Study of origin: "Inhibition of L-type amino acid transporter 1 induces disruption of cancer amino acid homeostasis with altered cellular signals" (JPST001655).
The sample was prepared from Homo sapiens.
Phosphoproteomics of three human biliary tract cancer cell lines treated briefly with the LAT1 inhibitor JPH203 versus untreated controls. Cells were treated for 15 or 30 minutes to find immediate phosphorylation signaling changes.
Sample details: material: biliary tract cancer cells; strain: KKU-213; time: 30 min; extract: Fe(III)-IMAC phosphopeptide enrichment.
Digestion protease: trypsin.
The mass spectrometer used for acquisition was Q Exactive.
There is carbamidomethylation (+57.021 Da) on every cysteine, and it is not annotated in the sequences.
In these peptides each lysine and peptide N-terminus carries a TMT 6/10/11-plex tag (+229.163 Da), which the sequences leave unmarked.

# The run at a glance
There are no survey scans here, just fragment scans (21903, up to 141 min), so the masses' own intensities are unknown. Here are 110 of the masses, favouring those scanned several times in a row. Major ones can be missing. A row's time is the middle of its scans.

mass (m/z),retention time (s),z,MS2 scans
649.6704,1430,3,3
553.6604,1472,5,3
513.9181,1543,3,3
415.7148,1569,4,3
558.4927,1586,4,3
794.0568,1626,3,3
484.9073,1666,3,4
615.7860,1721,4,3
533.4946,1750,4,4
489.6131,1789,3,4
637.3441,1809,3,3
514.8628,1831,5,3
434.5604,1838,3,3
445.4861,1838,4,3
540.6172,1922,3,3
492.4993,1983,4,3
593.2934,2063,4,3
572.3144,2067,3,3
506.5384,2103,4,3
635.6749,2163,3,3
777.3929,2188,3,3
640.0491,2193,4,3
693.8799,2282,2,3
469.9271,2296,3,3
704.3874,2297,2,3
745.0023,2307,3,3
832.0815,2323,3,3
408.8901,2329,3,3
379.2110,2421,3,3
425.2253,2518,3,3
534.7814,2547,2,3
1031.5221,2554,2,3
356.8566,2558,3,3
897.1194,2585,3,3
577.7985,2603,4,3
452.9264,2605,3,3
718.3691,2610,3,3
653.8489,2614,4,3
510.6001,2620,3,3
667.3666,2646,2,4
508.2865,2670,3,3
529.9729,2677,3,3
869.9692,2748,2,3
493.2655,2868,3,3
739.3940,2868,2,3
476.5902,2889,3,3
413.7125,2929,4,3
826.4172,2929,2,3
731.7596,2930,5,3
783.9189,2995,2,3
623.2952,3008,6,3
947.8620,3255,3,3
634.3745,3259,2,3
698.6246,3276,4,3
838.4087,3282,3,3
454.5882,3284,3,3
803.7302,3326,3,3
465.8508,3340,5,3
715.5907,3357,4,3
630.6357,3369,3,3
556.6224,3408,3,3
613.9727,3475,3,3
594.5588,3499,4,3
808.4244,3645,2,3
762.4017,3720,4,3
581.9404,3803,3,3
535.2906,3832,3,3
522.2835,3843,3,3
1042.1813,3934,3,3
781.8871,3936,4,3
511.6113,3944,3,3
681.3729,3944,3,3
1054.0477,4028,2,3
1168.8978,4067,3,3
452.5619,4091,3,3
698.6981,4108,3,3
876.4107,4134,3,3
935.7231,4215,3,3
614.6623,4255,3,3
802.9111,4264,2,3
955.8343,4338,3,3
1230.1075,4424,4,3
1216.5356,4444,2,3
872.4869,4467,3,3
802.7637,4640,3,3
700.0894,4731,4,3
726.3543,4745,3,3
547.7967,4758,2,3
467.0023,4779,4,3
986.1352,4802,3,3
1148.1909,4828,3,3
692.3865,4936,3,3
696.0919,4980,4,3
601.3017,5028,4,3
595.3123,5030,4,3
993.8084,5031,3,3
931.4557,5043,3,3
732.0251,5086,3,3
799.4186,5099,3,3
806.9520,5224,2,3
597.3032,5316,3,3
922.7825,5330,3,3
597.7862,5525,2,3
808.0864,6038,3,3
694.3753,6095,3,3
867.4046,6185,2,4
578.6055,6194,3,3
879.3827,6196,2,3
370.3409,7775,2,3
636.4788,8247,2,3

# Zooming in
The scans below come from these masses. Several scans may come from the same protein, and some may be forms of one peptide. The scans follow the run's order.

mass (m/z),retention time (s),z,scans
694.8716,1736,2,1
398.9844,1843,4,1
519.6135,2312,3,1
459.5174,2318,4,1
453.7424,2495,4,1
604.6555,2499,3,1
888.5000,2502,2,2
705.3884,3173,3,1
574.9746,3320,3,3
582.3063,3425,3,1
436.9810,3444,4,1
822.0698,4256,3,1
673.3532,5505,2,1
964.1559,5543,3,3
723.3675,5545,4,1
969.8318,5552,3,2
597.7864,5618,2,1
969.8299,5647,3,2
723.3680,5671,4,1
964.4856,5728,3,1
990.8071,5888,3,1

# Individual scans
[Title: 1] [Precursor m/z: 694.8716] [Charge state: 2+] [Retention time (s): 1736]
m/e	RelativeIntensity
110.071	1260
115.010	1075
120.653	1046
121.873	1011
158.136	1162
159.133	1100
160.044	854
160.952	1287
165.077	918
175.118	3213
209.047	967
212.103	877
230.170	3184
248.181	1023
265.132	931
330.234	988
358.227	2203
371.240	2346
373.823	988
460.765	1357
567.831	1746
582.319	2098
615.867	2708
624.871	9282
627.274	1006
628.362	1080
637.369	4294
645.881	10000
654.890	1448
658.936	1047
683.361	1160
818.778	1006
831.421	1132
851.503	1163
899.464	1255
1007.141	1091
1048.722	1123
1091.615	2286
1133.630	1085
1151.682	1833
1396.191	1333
Sequences that fit:
1) QSHLRS(+79.97)PVR (99%)
Source protein: Mitotic deacetylase-associated SANT domain protein (MIDEAS, Q6PJG2)
Matched peaks: 110.071 imm. H | 175.118 y1 | 230.170 whole tag | 330.234 a1 | 358.227 b1 | 371.240 y3 | 460.765 b6-H3PO4++ | 582.319 b3 | 645.881 p-H3PO4++ | 851.503 b5

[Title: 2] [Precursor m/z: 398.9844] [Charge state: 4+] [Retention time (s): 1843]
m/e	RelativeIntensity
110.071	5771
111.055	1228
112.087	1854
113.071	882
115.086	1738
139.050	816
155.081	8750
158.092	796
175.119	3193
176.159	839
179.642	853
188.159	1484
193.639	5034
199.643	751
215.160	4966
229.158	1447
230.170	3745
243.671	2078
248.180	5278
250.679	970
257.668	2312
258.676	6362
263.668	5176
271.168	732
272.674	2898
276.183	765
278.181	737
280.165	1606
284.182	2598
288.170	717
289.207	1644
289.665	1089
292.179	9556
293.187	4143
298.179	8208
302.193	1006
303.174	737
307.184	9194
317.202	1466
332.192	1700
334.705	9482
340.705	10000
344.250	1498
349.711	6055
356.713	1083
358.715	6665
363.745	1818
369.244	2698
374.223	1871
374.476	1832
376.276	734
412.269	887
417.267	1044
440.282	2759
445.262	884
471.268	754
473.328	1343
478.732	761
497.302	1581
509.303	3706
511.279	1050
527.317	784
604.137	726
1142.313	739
Sequences that fit: no confident match

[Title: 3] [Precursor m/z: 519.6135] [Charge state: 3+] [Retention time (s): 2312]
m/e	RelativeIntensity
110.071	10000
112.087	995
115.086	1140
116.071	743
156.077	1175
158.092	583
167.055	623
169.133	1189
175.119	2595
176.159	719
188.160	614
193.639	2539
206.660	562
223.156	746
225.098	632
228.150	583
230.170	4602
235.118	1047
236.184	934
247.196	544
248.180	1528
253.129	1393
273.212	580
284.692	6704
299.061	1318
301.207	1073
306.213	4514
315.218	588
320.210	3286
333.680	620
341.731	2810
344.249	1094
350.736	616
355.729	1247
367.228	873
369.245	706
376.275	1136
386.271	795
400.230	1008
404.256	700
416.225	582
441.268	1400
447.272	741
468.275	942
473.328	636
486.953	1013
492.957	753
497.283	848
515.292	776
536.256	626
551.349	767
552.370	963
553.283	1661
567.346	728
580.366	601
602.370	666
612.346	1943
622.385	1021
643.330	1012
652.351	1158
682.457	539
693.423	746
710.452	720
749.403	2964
Sequences that fit:
1) RIS(+79.97)AAPVGSRPH (99%)
Source protein: Phosphatidylinositol 4-phosphate 3-kinase C2 domain-containing subunit beta (PIK3C2B, O00750)
Matched peaks: 110.071 imm. H | 112.087 imm. R-NH3 | 156.077 y1 | 193.639 b1++ | 230.170 whole tag | 235.118 y2-H2O | 253.129 y2 | 284.692 b3-H3PO4++ | 320.210 b4-H3PO4++ | 333.680 b3++ | 355.729 b5-H3PO4++ | 386.271 b1 | 400.230 int(VGSR) | 404.256 b6-H3PO4++ | 486.953 p-H3PO4+++ | 497.283 int(PVGSR) | 536.256 y5-NH3 | 553.283 y5 | 652.351 y6 | 710.452 b5-H3PO4 | 749.403 y7

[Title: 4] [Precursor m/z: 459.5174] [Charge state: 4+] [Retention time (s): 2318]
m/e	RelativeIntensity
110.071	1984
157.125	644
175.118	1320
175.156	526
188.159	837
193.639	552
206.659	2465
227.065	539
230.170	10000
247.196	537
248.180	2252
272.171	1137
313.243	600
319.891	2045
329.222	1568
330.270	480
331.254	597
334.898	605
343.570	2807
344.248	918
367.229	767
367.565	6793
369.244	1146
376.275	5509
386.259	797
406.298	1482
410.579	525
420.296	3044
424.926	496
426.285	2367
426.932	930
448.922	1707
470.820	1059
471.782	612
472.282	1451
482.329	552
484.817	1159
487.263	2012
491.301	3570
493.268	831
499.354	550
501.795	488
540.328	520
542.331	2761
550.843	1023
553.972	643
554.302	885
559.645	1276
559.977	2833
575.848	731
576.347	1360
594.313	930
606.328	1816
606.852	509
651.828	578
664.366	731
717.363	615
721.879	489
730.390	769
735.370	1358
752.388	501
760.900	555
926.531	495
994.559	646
Sequences that fit:
1) RIKEDEDDK (99%)
Source protein: Endoplasmin (HSP90B1, P14625) (or a close relative)
Matched peaks: 193.639 b1++ | 230.170 whole tag | 329.222 b4+++ | 367.565 b5+++ | 376.275 y1 | 410.579 b6+++ | 420.296 b3-NH3++ | 448.922 b7+++ | 482.329 b2-NH3 | 484.817 b4-NH3++ | 487.263 b8+++ | 491.301 y2 | 499.354 b2 | 542.331 b5-NH3++ | 550.843 b5++ | 606.328 y3 | 606.852 b6-NH3++ | 664.366 b7-NH3++ | 717.363 y4-H2O | 721.879 b8-NH3++ | 730.390 b8++ | 735.370 y4

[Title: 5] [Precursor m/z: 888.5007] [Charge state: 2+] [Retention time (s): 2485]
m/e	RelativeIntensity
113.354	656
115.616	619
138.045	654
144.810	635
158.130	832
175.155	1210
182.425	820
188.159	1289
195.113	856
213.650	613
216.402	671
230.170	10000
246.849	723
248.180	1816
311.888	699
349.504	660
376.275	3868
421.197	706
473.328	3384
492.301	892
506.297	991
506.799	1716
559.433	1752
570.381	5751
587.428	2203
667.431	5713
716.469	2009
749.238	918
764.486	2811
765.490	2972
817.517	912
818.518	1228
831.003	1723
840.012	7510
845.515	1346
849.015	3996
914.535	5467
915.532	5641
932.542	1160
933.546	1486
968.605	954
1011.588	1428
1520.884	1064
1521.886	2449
Sequences that fit:
1) KEES(+79.97)PPPPK (99%)
Source protein: RNA-binding protein 6 (RBM6, P78332)
Matched peaks: 230.170 whole tag | 376.275 y1 | 473.328 y2 | 506.297 b5-H3PO4++ | 559.433 a1 | 570.381 y3 | 587.428 b1 | 667.431 y4 | 716.469 b2 | 764.486 y5 | 817.517 a3 | 845.515 b3 | 914.535 b4-H3PO4 | 915.532 b4-H3PO4 isotope | 1011.588 b5-H3PO4

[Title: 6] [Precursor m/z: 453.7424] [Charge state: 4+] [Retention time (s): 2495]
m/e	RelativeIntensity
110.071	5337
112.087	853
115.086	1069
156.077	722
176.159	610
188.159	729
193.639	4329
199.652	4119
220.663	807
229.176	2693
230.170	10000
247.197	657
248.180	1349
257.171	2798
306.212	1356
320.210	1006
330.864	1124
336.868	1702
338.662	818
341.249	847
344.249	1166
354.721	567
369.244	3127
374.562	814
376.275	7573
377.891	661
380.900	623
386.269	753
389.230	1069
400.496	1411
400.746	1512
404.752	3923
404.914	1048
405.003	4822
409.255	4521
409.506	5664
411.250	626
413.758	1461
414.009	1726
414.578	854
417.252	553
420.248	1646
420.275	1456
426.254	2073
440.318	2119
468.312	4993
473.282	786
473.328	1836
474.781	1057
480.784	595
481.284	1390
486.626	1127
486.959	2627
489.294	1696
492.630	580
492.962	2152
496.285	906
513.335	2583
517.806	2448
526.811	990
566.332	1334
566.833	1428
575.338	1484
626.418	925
Sequences that fit:
1) RVPGS(+79.97)S(+79.97)GRLHK (99%)
Source protein: Serine/threonine-protein kinase OSR1 (OXSR1, O95747)
Matched peaks: 110.071 imm. H | 112.087 imm. R-NH3 | 193.639 b1++ | 230.170 whole tag | 257.171 y2++ | 320.210 b4++ | 354.721 b5-H3PO4++ | 376.275 y1 | 386.269 b1 | 420.275 y5++ | 468.312 b2-NH3 | 513.335 y2 | 626.418 y3

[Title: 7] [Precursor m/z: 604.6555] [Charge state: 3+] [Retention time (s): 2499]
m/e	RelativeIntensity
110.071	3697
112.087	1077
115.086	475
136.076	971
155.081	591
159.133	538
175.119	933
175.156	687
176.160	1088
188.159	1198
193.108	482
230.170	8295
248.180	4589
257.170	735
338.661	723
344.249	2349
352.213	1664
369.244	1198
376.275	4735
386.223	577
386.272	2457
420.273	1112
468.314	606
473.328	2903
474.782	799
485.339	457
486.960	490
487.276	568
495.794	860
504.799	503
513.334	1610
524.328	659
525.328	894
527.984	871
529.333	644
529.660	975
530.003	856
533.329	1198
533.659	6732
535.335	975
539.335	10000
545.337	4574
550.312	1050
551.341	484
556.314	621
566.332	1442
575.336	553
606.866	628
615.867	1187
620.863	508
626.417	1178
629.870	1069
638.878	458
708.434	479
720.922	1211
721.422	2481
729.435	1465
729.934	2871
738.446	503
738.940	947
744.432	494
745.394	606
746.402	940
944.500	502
The same neutral mass as scan 6, at another charge and at about the same time. Recurring here: scan 6's b1, y1, y2, y2++, y3 and y5++.
Sequences that fit:
1) RVPGS(+79.97)S(+79.97)GRLHK (99%)
Source protein: Serine/threonine-protein kinase OSR1 (OXSR1, O95747)
Matched peaks: 110.071 imm. H | 112.087 imm. R-NH3 | 230.170 whole tag | 257.170 y2++ | 376.275 y1 | 386.272 b1 | 420.273 y5++ | 468.314 b2-NH3 | 485.339 b2 | 513.334 y2 | 626.417 y3 | 708.434 b5-H3PO4

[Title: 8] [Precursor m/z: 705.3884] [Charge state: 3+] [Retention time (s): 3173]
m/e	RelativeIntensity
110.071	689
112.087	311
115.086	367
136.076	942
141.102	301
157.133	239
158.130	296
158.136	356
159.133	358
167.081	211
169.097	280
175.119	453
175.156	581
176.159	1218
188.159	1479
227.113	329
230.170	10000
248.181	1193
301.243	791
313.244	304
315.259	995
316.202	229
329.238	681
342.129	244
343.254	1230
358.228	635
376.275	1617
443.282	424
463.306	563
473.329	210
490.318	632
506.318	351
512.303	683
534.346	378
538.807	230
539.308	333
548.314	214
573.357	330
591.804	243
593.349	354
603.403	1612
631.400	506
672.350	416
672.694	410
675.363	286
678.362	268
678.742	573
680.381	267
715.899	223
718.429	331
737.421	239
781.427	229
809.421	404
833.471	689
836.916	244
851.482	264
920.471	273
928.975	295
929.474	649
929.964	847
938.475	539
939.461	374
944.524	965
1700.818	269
Sequences that fit:
1) VNS(+79.97)TTKPEDGGLK as its M+1 isotope (75%)
2) VNSTT(+79.97)KPEDGGLK as its M+1 isotope (10%)
3) VNST(+79.97)TKPEDGGLK as its M+1 isotope (10%)
The peaks do not settle the modification site.
Source protein: DDB1- and CUL4-associated factor 1 (DCAF1, Q9Y4B6)
Matched peaks (first sequence): 230.170 whole tag | 301.243 a1 | 329.238 b1 | 376.275 y1 | 443.282 b2 | 512.303 b3-H3PO4 | 603.403 y4 | 718.429 y5 | 944.524 y7

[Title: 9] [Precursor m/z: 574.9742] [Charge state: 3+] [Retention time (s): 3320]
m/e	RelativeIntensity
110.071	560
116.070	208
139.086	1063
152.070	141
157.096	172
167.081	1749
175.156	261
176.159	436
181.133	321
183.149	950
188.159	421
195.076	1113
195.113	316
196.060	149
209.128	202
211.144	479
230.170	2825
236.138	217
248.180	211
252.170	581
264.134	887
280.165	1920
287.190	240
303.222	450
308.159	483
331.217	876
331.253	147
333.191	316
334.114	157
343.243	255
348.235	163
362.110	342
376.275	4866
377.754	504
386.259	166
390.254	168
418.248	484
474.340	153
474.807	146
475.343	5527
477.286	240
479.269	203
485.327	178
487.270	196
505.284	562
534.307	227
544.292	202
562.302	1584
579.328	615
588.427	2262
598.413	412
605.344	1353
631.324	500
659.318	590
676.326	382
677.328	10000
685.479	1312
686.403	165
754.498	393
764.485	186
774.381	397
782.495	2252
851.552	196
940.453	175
Sequences that fit:
1) TSSGDPPS(+79.97)PLVK (99%)
Source protein: Cell division cycle-associated protein 3 (CDCA3, Q99618)
Matched peaks: 183.149 int(PL-CO) | 195.113 int(PP) | 211.144 int(PL) | 230.170 whole tag | 303.222 a1 | 331.217 b1 | 343.243 y4++ | 362.110 int(PPS(+79.97)) | 376.275 y1 | 377.754 y5-H3PO4++ | 390.254 a2 | 418.248 b2 | 474.807 y7-H3PO4++ | 475.343 y2 | 477.286 a3 | 487.270 b3-H2O | 505.284 b3 | 534.307 a4 | 544.292 b4-H2O | 562.302 b4 | 588.427 y3 | 659.318 b5-H2O | 677.328 b5 | 685.479 y4 | 754.498 y5-H3PO4 | 774.381 b6 | 851.552 y6-H3PO4 | 940.453 b8-H3PO4

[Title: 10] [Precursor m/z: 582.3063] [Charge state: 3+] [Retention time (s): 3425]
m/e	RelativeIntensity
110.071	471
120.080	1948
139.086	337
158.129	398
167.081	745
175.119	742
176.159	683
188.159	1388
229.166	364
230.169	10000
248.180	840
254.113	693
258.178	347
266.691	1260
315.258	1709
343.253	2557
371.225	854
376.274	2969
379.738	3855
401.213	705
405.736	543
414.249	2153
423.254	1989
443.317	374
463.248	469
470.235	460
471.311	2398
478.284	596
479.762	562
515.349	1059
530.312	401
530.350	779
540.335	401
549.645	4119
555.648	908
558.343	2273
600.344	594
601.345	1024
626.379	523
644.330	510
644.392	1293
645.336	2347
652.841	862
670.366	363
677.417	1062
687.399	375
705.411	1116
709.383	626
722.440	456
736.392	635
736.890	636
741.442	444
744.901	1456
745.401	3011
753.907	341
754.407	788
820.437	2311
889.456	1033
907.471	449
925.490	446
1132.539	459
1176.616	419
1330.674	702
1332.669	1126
Sequences that fit:
1) LQSFDS(+79.97)PERK (99%)
Source protein: RNA-binding protein 6 (RBM6, P78332)
Matched peaks: 120.080 imm. F | 230.169 whole tag | 258.178 y2-NH3++ | 266.691 y2++ | 315.258 a1 | 343.253 b1 | 371.225 y4-NH3++ | 376.274 y1 | 379.738 y4++ | 414.249 y5-H3PO4++ | 443.317 a2 | 471.311 b2 | 515.349 y2-NH3 | 530.350 a3 | 540.335 b3-H2O | 549.645 p-H3PO4+++ | 558.343 b3 | 644.392 y3-NH3 | 652.841 y9-H3PO4++ | 677.417 a4 | 687.399 b4-H2O | 705.411 b4 | 741.442 y4-NH3 | 820.437 b5 | 889.456 b6-H3PO4 | 1176.616 y8-H3PO4

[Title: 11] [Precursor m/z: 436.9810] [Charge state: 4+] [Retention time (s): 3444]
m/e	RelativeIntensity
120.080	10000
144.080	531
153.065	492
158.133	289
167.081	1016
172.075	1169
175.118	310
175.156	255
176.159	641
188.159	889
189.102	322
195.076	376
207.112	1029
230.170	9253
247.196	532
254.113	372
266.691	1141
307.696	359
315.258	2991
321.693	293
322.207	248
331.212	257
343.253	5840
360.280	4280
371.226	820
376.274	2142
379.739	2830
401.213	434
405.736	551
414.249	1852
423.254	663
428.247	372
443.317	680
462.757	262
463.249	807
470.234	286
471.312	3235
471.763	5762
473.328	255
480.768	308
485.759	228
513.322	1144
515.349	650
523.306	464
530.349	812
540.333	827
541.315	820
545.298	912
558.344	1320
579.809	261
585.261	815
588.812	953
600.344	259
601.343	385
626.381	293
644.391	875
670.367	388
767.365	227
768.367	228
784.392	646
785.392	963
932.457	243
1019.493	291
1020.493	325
Same neutral mass as scan 10, in a different charge state and at about the same time. Shared peaks include scan 10's b1, b2, b3, y1, y2++ and y4++.
Sequences that fit:
1) LQSFDS(+79.97)PERK (99%)
Source protein: RNA-binding protein 6 (RBM6, P78332)
Matched peaks: 120.080 imm. F | 230.170 whole tag | 266.691 y2++ | 315.258 a1 | 322.207 y3-H2O++ | 331.212 y3++ | 343.253 b1 | 371.226 y4-NH3++ | 376.274 y1 | 379.739 y4++ | 414.249 y5-H3PO4++ | 443.317 a2 | 471.312 b2 | 471.763 y6-H3PO4++ | 515.349 y2-NH3 | 530.349 a3 | 540.333 b3-H2O | 541.315 b3-NH3 | 545.298 y7-H3PO4++ | 558.344 b3 | 588.812 y8-H3PO4++ | 644.391 y3-NH3

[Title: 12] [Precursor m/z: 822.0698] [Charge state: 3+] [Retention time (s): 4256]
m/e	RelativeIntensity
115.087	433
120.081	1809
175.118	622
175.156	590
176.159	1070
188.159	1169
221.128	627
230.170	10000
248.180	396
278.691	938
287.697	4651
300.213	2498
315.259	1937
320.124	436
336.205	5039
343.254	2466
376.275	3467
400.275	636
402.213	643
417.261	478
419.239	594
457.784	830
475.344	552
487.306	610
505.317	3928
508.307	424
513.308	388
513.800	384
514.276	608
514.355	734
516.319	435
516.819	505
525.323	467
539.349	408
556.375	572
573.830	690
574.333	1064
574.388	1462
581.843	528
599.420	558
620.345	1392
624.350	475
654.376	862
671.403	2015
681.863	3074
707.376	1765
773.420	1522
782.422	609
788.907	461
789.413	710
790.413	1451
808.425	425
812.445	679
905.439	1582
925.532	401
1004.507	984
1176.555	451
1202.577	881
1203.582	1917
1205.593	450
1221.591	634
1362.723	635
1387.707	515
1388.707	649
Sequences that fit:
1) IGRN(+0.98)GT(+79.97)LTFGDVDTSDEK (90%)
Source protein: Mitotic deacetylase-associated SANT domain protein (MIDEAS, Q6PJG2)
Matched peaks: 120.081 imm. F | 230.170 whole tag | 278.691 b3++ | 315.259 a1 | 320.124 int(FGD) | 336.205 b4++ | 343.254 b1 | 376.275 y1 | 400.275 b2 | 487.306 y2-H2O | 505.317 y2 | 539.349 b3-NH3 | 556.375 b3 | 620.345 y3 | 654.376 b4-NH3 | 671.403 b4 | 707.376 y4 | 789.413 p-H3PO4+++ | 790.413 y5-H2O | 808.425 y5 | 905.439 y6-H2O | 1004.507 b7-H2O | 1176.555 y9-H2O

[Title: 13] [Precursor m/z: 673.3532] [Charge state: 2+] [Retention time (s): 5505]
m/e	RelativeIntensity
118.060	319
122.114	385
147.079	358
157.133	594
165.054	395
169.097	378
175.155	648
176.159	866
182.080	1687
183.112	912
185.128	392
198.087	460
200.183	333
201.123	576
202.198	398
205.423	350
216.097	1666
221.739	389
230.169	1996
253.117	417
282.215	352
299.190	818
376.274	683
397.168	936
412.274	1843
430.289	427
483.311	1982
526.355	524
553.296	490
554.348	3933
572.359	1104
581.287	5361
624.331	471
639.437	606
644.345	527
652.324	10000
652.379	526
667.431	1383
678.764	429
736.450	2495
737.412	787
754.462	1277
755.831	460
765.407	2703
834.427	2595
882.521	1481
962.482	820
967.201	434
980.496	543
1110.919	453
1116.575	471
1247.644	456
Sequences that fit:
1) IGT(+79.97)CQTK (35%)
2) LGT(+79.97)CQTK (35%)
Leucine and isoleucine cannot be told apart here.
Source protein: Inositol 1,4,5-trisphosphate-gated calcium channel ITPR2 (ITPR2, Q14571) (or a close relative), if the peptide is right
Matched peaks (first sequence): 230.169 whole tag | 376.274 y1 | 483.311 b3-H3PO4 | 553.296 a3 | 581.287 b3 | 765.407 y4

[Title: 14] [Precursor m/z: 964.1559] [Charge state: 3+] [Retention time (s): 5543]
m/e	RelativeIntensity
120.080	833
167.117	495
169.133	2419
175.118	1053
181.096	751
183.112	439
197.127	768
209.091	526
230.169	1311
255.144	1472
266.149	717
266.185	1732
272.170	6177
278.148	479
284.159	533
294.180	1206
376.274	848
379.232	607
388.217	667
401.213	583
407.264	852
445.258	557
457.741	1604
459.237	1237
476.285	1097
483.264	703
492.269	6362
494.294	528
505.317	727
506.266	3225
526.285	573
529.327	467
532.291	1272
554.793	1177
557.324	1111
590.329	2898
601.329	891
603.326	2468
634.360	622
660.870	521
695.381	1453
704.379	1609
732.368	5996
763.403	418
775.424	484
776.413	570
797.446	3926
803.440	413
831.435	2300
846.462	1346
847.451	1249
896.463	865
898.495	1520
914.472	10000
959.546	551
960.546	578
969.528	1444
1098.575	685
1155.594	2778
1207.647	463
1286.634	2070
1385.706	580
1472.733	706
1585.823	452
Sequences that fit:
1) TNSAEVT(+79.97)PPVLSVMGEATPVSIEPR (99%)
Source protein: Mitotic deacetylase-associated SANT domain protein (MIDEAS, Q6PJG2)
Matched peaks: 169.133 int(PV-CO) | 175.118 y1 | 197.127 int(PV) | 230.169 whole tag | 255.144 y2-NH3 | 266.149 int(PVS-H2O) | 272.170 y2 | 284.159 int(PVS) | 294.180 int(PPV) | 401.213 y3 | 407.264 int(PPVL) | 445.258 b2 | 494.294 int(PPVLS) | 526.285 int(PVSIE) | 532.291 b3 | 601.329 y5 | 603.326 b4 | 732.368 b5 | 797.446 y7 | 803.440 a6 | 831.435 b6 | 898.495 y8 | 914.472 b7-H3PO4 | 969.528 y9 | 1098.575 y10 | 1155.594 y11 | 1207.647 b10-H3PO4 | 1286.634 y12 | 1385.706 y13 | 1472.733 y14 | 1585.823 y15

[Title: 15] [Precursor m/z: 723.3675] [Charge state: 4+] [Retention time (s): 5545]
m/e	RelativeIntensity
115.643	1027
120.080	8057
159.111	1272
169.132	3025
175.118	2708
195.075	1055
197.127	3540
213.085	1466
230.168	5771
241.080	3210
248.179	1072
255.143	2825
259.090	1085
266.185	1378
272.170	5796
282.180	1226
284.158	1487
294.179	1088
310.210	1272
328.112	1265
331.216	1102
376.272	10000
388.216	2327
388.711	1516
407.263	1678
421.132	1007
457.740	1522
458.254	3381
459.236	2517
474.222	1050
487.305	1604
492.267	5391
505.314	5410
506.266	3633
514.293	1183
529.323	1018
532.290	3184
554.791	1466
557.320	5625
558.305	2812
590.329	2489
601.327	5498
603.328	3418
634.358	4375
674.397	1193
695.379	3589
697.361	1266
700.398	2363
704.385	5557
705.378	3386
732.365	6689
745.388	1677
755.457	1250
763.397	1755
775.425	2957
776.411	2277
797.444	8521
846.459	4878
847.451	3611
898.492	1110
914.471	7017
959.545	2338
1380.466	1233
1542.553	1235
The same neutral mass as scan 14, in a different charge state and at about the same time. Recurring here: that scan's b3, b4, b5, y1, y2, y5, y7 and y8.
Sequences that fit:
1) TNSAEVT(+79.97)PPVLSVMGEATPVSIEPR (99%)
Source protein: Mitotic deacetylase-associated SANT domain protein (MIDEAS, Q6PJG2)
Matched peaks: 175.118 y1 | 230.168 whole tag | 255.143 y2-NH3 | 272.170 y2 | 284.158 int(PVS) | 294.179 int(PPV) | 310.210 int(PVL) | 331.216 b1 | 407.263 int(PPVL) | 514.293 y4 | 532.290 b3 | 601.327 y5 | 603.328 b4 | 700.398 y6 | 732.365 b5 | 797.444 y7 | 898.492 y8 | 914.471 b7-H3PO4

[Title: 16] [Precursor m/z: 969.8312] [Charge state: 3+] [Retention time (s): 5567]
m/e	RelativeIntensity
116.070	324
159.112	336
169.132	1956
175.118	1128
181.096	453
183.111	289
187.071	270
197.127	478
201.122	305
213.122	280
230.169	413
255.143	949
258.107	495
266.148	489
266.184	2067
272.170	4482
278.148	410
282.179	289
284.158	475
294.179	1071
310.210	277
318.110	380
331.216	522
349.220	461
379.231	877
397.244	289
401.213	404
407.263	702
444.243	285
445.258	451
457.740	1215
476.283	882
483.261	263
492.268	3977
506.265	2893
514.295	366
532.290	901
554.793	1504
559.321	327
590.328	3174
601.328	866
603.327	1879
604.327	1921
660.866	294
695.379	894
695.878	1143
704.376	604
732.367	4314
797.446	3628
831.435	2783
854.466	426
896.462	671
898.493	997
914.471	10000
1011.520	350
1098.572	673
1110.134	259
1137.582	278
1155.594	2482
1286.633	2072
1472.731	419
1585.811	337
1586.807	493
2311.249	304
Sequences that fit:
1) TNSAEVT(+79.97)PPVLSVM(+15.99)GEATPVSIEPR as its M+1 isotope (90%)
Source protein: Mitotic deacetylase-associated SANT domain protein (MIDEAS, Q6PJG2)
Matched peaks: 169.132 int(PV-CO) | 175.118 y1 | 183.111 int(LS-H2O) | 187.071 int(GE) | 197.127 int(PV) | 201.122 int(LS) | 230.169 whole tag | 255.143 y2-NH3 | 258.107 int(GEA) | 266.148 int(PVS-H2O) | 272.170 y2 | 284.158 int(PVS) | 294.179 int(PPV) | 310.210 int(PVL) | 331.216 b1 | 397.244 int(PVLS) | 401.213 y3 | 407.263 int(PPVL) | 445.258 b2 | 514.295 y4 | 532.290 b3 | 601.328 y5 | 603.327 b4 | 604.327 b4 isotope | 704.376 a5 | 732.367 b5 | 797.446 y7 | 831.435 b6 | 898.493 y8 | 914.471 b7-H3PO4 | 1011.520 b8-H3PO4 | 1098.572 y10 | 1137.582 y11-H2O | 1155.594 y11 | 1586.807 b13-H2O

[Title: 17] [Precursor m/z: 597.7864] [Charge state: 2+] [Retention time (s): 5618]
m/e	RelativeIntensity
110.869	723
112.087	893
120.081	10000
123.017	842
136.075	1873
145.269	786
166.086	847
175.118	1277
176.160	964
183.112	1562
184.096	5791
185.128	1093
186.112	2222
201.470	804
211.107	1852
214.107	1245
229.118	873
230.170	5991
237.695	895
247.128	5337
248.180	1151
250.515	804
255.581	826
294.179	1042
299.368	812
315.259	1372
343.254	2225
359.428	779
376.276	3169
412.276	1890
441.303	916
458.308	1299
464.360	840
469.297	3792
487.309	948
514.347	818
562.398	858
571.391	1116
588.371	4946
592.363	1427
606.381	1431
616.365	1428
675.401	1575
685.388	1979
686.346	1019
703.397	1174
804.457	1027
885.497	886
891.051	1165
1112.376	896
Sequences that fit: no confident match

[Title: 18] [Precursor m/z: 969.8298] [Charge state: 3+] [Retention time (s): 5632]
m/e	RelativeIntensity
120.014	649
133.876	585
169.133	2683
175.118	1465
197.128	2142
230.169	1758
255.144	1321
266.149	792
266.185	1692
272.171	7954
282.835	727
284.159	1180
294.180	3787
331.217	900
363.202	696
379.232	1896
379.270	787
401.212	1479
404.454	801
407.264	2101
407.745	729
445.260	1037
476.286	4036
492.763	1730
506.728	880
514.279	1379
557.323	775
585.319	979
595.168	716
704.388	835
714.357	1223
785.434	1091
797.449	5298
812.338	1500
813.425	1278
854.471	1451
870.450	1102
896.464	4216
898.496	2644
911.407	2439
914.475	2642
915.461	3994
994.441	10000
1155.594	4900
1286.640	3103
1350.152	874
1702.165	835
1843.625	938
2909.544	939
Sequences that fit:
1) TNS(+79.97)AEVTPPVLSVM(+15.99)GEATPVSIEPR as its M+1 isotope (90%)
Source protein: Mitotic deacetylase-associated SANT domain protein (MIDEAS, Q6PJG2)
Matched peaks: 169.133 int(PV-CO) | 175.118 y1 | 197.128 int(PV) | 230.169 whole tag | 255.144 y2-NH3 | 266.149 int(PVS-H2O) | 272.171 y2 | 284.159 int(PVS) | 294.180 int(PPV) | 331.217 b1 | 401.212 y3 | 407.264 int(PPVL) | 445.260 b2 | 514.279 b3-H3PO4 | 585.319 b4-H3PO4 | 714.357 b5-H3PO4 | 797.449 y7 | 812.338 b5 | 813.425 b6-H3PO4 | 898.496 y8 | 911.407 b6 | 914.475 b7-H3PO4 | 994.441 b7-H2O | 1155.594 y11

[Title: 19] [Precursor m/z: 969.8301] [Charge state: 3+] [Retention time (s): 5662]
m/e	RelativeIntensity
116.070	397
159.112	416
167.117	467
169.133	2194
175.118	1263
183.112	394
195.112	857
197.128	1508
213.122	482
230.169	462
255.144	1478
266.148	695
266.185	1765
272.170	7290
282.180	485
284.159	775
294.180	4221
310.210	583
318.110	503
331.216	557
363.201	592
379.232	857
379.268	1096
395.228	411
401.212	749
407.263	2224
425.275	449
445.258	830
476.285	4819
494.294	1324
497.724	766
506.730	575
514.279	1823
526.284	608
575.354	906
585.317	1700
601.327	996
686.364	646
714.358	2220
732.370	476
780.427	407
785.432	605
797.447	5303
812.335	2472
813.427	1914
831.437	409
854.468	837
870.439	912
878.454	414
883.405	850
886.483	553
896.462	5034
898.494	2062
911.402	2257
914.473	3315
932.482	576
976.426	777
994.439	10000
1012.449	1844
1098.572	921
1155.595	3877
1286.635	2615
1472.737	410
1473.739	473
Sequences that fit:
1) TNS(+79.97)AEVTPPVLSVM(+15.99)GEATPVSIEPR as its M+1 isotope (90%)
Source protein: Mitotic deacetylase-associated SANT domain protein (MIDEAS, Q6PJG2)
Matched peaks: 167.117 int(PP-CO) | 169.133 int(PV-CO) | 175.118 y1 | 195.112 int(PP) | 197.128 int(PV) | 230.169 whole tag | 255.144 y2-NH3 | 266.148 int(PVS-H2O) | 272.170 y2 | 284.159 int(PVS) | 294.180 int(PPV) | 310.210 int(PVL) | 331.216 b1 | 395.228 int(VTPP) | 401.212 y3 | 407.263 int(PPVL) | 445.258 b2 | 494.294 int(PPVLS) | 514.279 b3-H3PO4 | 526.284 int(PVSIE) | 585.317 b4-H3PO4 | 601.327 y5 | 714.358 b5-H3PO4 | 780.427 y7-NH3 | 797.447 y7 | 812.335 b5 | 813.427 b6-H3PO4 | 883.405 a6 | 898.494 y8 | 911.402 b6 | 914.473 b7-H3PO4 | 994.439 b7-H2O | 1012.449 b7 | 1098.572 y10 | 1155.595 y11

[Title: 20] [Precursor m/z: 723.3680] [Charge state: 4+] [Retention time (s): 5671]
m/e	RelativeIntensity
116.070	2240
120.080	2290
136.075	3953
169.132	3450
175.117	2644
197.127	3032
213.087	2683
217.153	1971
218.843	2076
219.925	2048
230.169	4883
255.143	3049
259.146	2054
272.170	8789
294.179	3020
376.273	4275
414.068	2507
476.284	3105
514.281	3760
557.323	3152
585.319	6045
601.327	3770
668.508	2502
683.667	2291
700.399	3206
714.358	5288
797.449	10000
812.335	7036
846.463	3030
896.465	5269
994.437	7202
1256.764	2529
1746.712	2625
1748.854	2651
The same precursor as scan 15, but 2 min later. A modification may sit on another residue here, which would move the fragments between the two sites. Recurring here: that scan's y1, y2, y5, y6 and y7.
Sequences that fit:
1) TNS(+79.97)AEVTPPVLSVMGEATPVSIEPR (75%)
2) T(+79.97)NSAEVTPPVLSVMGEATPVSIEPR (15%)
The peaks do not settle the modification site.
Source protein: Mitotic deacetylase-associated SANT domain protein (MIDEAS, Q6PJG2)
Matched peaks (first sequence): 169.132 int(PV-CO) | 175.117 y1 | 197.127 int(PV) | 230.169 whole tag | 255.143 y2-NH3 | 272.170 y2 | 294.179 int(PPV) | 514.281 b3-H3PO4 | 585.319 b4-H3PO4 | 601.327 y5 | 700.399 y6 | 714.358 b5-H3PO4 | 797.449 y7 | 812.335 b5 | 994.437 b7-H2O

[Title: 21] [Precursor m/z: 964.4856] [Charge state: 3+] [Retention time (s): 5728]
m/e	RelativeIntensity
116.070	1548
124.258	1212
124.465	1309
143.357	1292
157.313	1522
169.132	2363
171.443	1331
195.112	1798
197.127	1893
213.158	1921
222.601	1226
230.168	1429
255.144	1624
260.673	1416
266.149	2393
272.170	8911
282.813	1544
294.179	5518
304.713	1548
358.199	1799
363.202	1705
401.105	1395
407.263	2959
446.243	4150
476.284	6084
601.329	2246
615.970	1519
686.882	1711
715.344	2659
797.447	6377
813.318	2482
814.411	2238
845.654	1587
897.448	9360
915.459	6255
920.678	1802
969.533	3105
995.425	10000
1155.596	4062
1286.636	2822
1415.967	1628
Relative to scan 14, the neutral mass is about 0.99 Da heavier. Recurring here: that scan's y2, y5, y7, y9, y11 and y12.
Sequences that fit:
1) T(+79.97)N(+0.98)SAEVTPPVLSVMGEATPVSIEPR (90%)
Source protein: Mitotic deacetylase-associated SANT domain protein (MIDEAS, Q6PJG2)
Matched peaks: 169.132 int(PV-CO) | 195.112 int(PP) | 197.127 int(PV) | 213.158 int(VL) | 230.168 whole tag | 255.144 y2-NH3 | 272.170 y2 | 294.179 int(PPV) | 407.263 int(PPVL) | 601.329 y5 | 715.344 b5-H3PO4 | 797.447 y7 | 813.318 b5 | 814.411 b6-H3PO4 | 915.459 b7-H3PO4 | 969.533 y9 | 995.425 b7-H2O | 1155.596 y11 | 1286.636 y12

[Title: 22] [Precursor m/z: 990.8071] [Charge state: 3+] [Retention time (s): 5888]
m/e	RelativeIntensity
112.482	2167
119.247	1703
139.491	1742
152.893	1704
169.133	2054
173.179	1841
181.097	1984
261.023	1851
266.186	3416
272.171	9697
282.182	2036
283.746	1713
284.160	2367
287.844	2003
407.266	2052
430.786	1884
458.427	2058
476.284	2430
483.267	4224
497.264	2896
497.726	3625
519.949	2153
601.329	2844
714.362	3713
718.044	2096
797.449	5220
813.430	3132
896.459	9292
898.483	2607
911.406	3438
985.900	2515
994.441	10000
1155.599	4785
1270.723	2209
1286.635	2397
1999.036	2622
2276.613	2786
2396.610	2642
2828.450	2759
Sequences that fit:
1) T(+79.97)NSAEVT(+79.97)PPVLSVMGEATPVSIEPR (50%)
2) TNS(+79.97)AEVT(+79.97)PPVLSVMGEATPVSIEPR (40%)
The peaks do not settle the modification site.
Source protein: Mitotic deacetylase-associated SANT domain protein (MIDEAS, Q6PJG2)
Matched peaks (first sequence): 272.171 y2 | 284.160 int(PVS) | 407.266 int(PPVL) | 601.329 y5 | 714.362 b5-H3PO4 | 797.449 y7 | 813.430 b6-H3PO4 | 911.406 b6 | 994.441 b7-H3PO4 | 1155.599 y11 | 1286.635 y12

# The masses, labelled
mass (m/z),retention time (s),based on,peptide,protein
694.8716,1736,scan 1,QSHLRS(+79.97)PVR,MIDEAS
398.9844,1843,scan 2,unassigned,-
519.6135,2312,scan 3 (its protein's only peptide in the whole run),RIS(+79.97)AAPVGSRPH,PIK3C2B (rests on one peptide)
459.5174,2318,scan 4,RIKEDEDDK,HSP90B1 (or a close relative)
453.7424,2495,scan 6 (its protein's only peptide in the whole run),RVPGS(+79.97)S(+79.97)GRLHK,OXSR1 (rests on one peptide)
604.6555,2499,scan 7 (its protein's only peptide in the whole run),RVPGS(+79.97)S(+79.97)GRLHK,OXSR1 (rests on one peptide)
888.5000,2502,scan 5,KEES(+79.97)PPPPK,RBM6
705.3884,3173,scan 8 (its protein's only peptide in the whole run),VNS(+79.97)TTKPEDGGLK as its M+1 isotope (site uncertain),DCAF1 (rests on one peptide)
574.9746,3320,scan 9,TSSGDPPS(+79.97)PLVK,CDCA3
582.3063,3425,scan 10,LQSFDS(+79.97)PERK,RBM6
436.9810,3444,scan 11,LQSFDS(+79.97)PERK,RBM6
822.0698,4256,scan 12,IGRN(+0.98)GT(+79.97)LTFGDVDTSDEK,MIDEAS
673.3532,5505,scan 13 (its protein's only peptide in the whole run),IGT(+79.97)CQTK (only a guess),"ITPR2 (or a close relative), if the peptide is right (rests on one peptide)"
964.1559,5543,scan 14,TNSAEVT(+79.97)PPVLSVMGEATPVSIEPR,MIDEAS
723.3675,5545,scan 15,TNSAEVT(+79.97)PPVLSVMGEATPVSIEPR,MIDEAS
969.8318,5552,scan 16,TNSAEVT(+79.97)PPVLSVM(+15.99)GEATPVSIEPR as its M+1 isotope,MIDEAS
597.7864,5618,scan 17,unassigned,-
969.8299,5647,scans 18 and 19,TNS(+79.97)AEVTPPVLSVM(+15.99)GEATPVSIEPR as its M+1 isotope,MIDEAS
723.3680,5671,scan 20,TNS(+79.97)AEVTPPVLSVMGEATPVSIEPR (site uncertain),MIDEAS
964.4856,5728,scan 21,T(+79.97)N(+0.98)SAEVTPPVLSVMGEATPVSIEPR,MIDEAS
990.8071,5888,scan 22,T(+79.97)NSAEVT(+79.97)PPVLSVMGEATPVSIEPR (site uncertain),MIDEAS

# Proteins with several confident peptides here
- Scans 1, 12, 14, 15, 16, 18, 19, 20, 21 and 22: 3 peptides of Mitotic deacetylase-associated SANT domain protein (MIDEAS, Q6PJG2). These scans cover residues 631-639, 698-722 and 880-897 of its 1045 residues.
- Scans 5, 10 and 11: 2 peptides of RNA-binding protein 6 (RBM6, P78332). These scans cover residues 888-896 and 1020-1029 of its 1123 residues.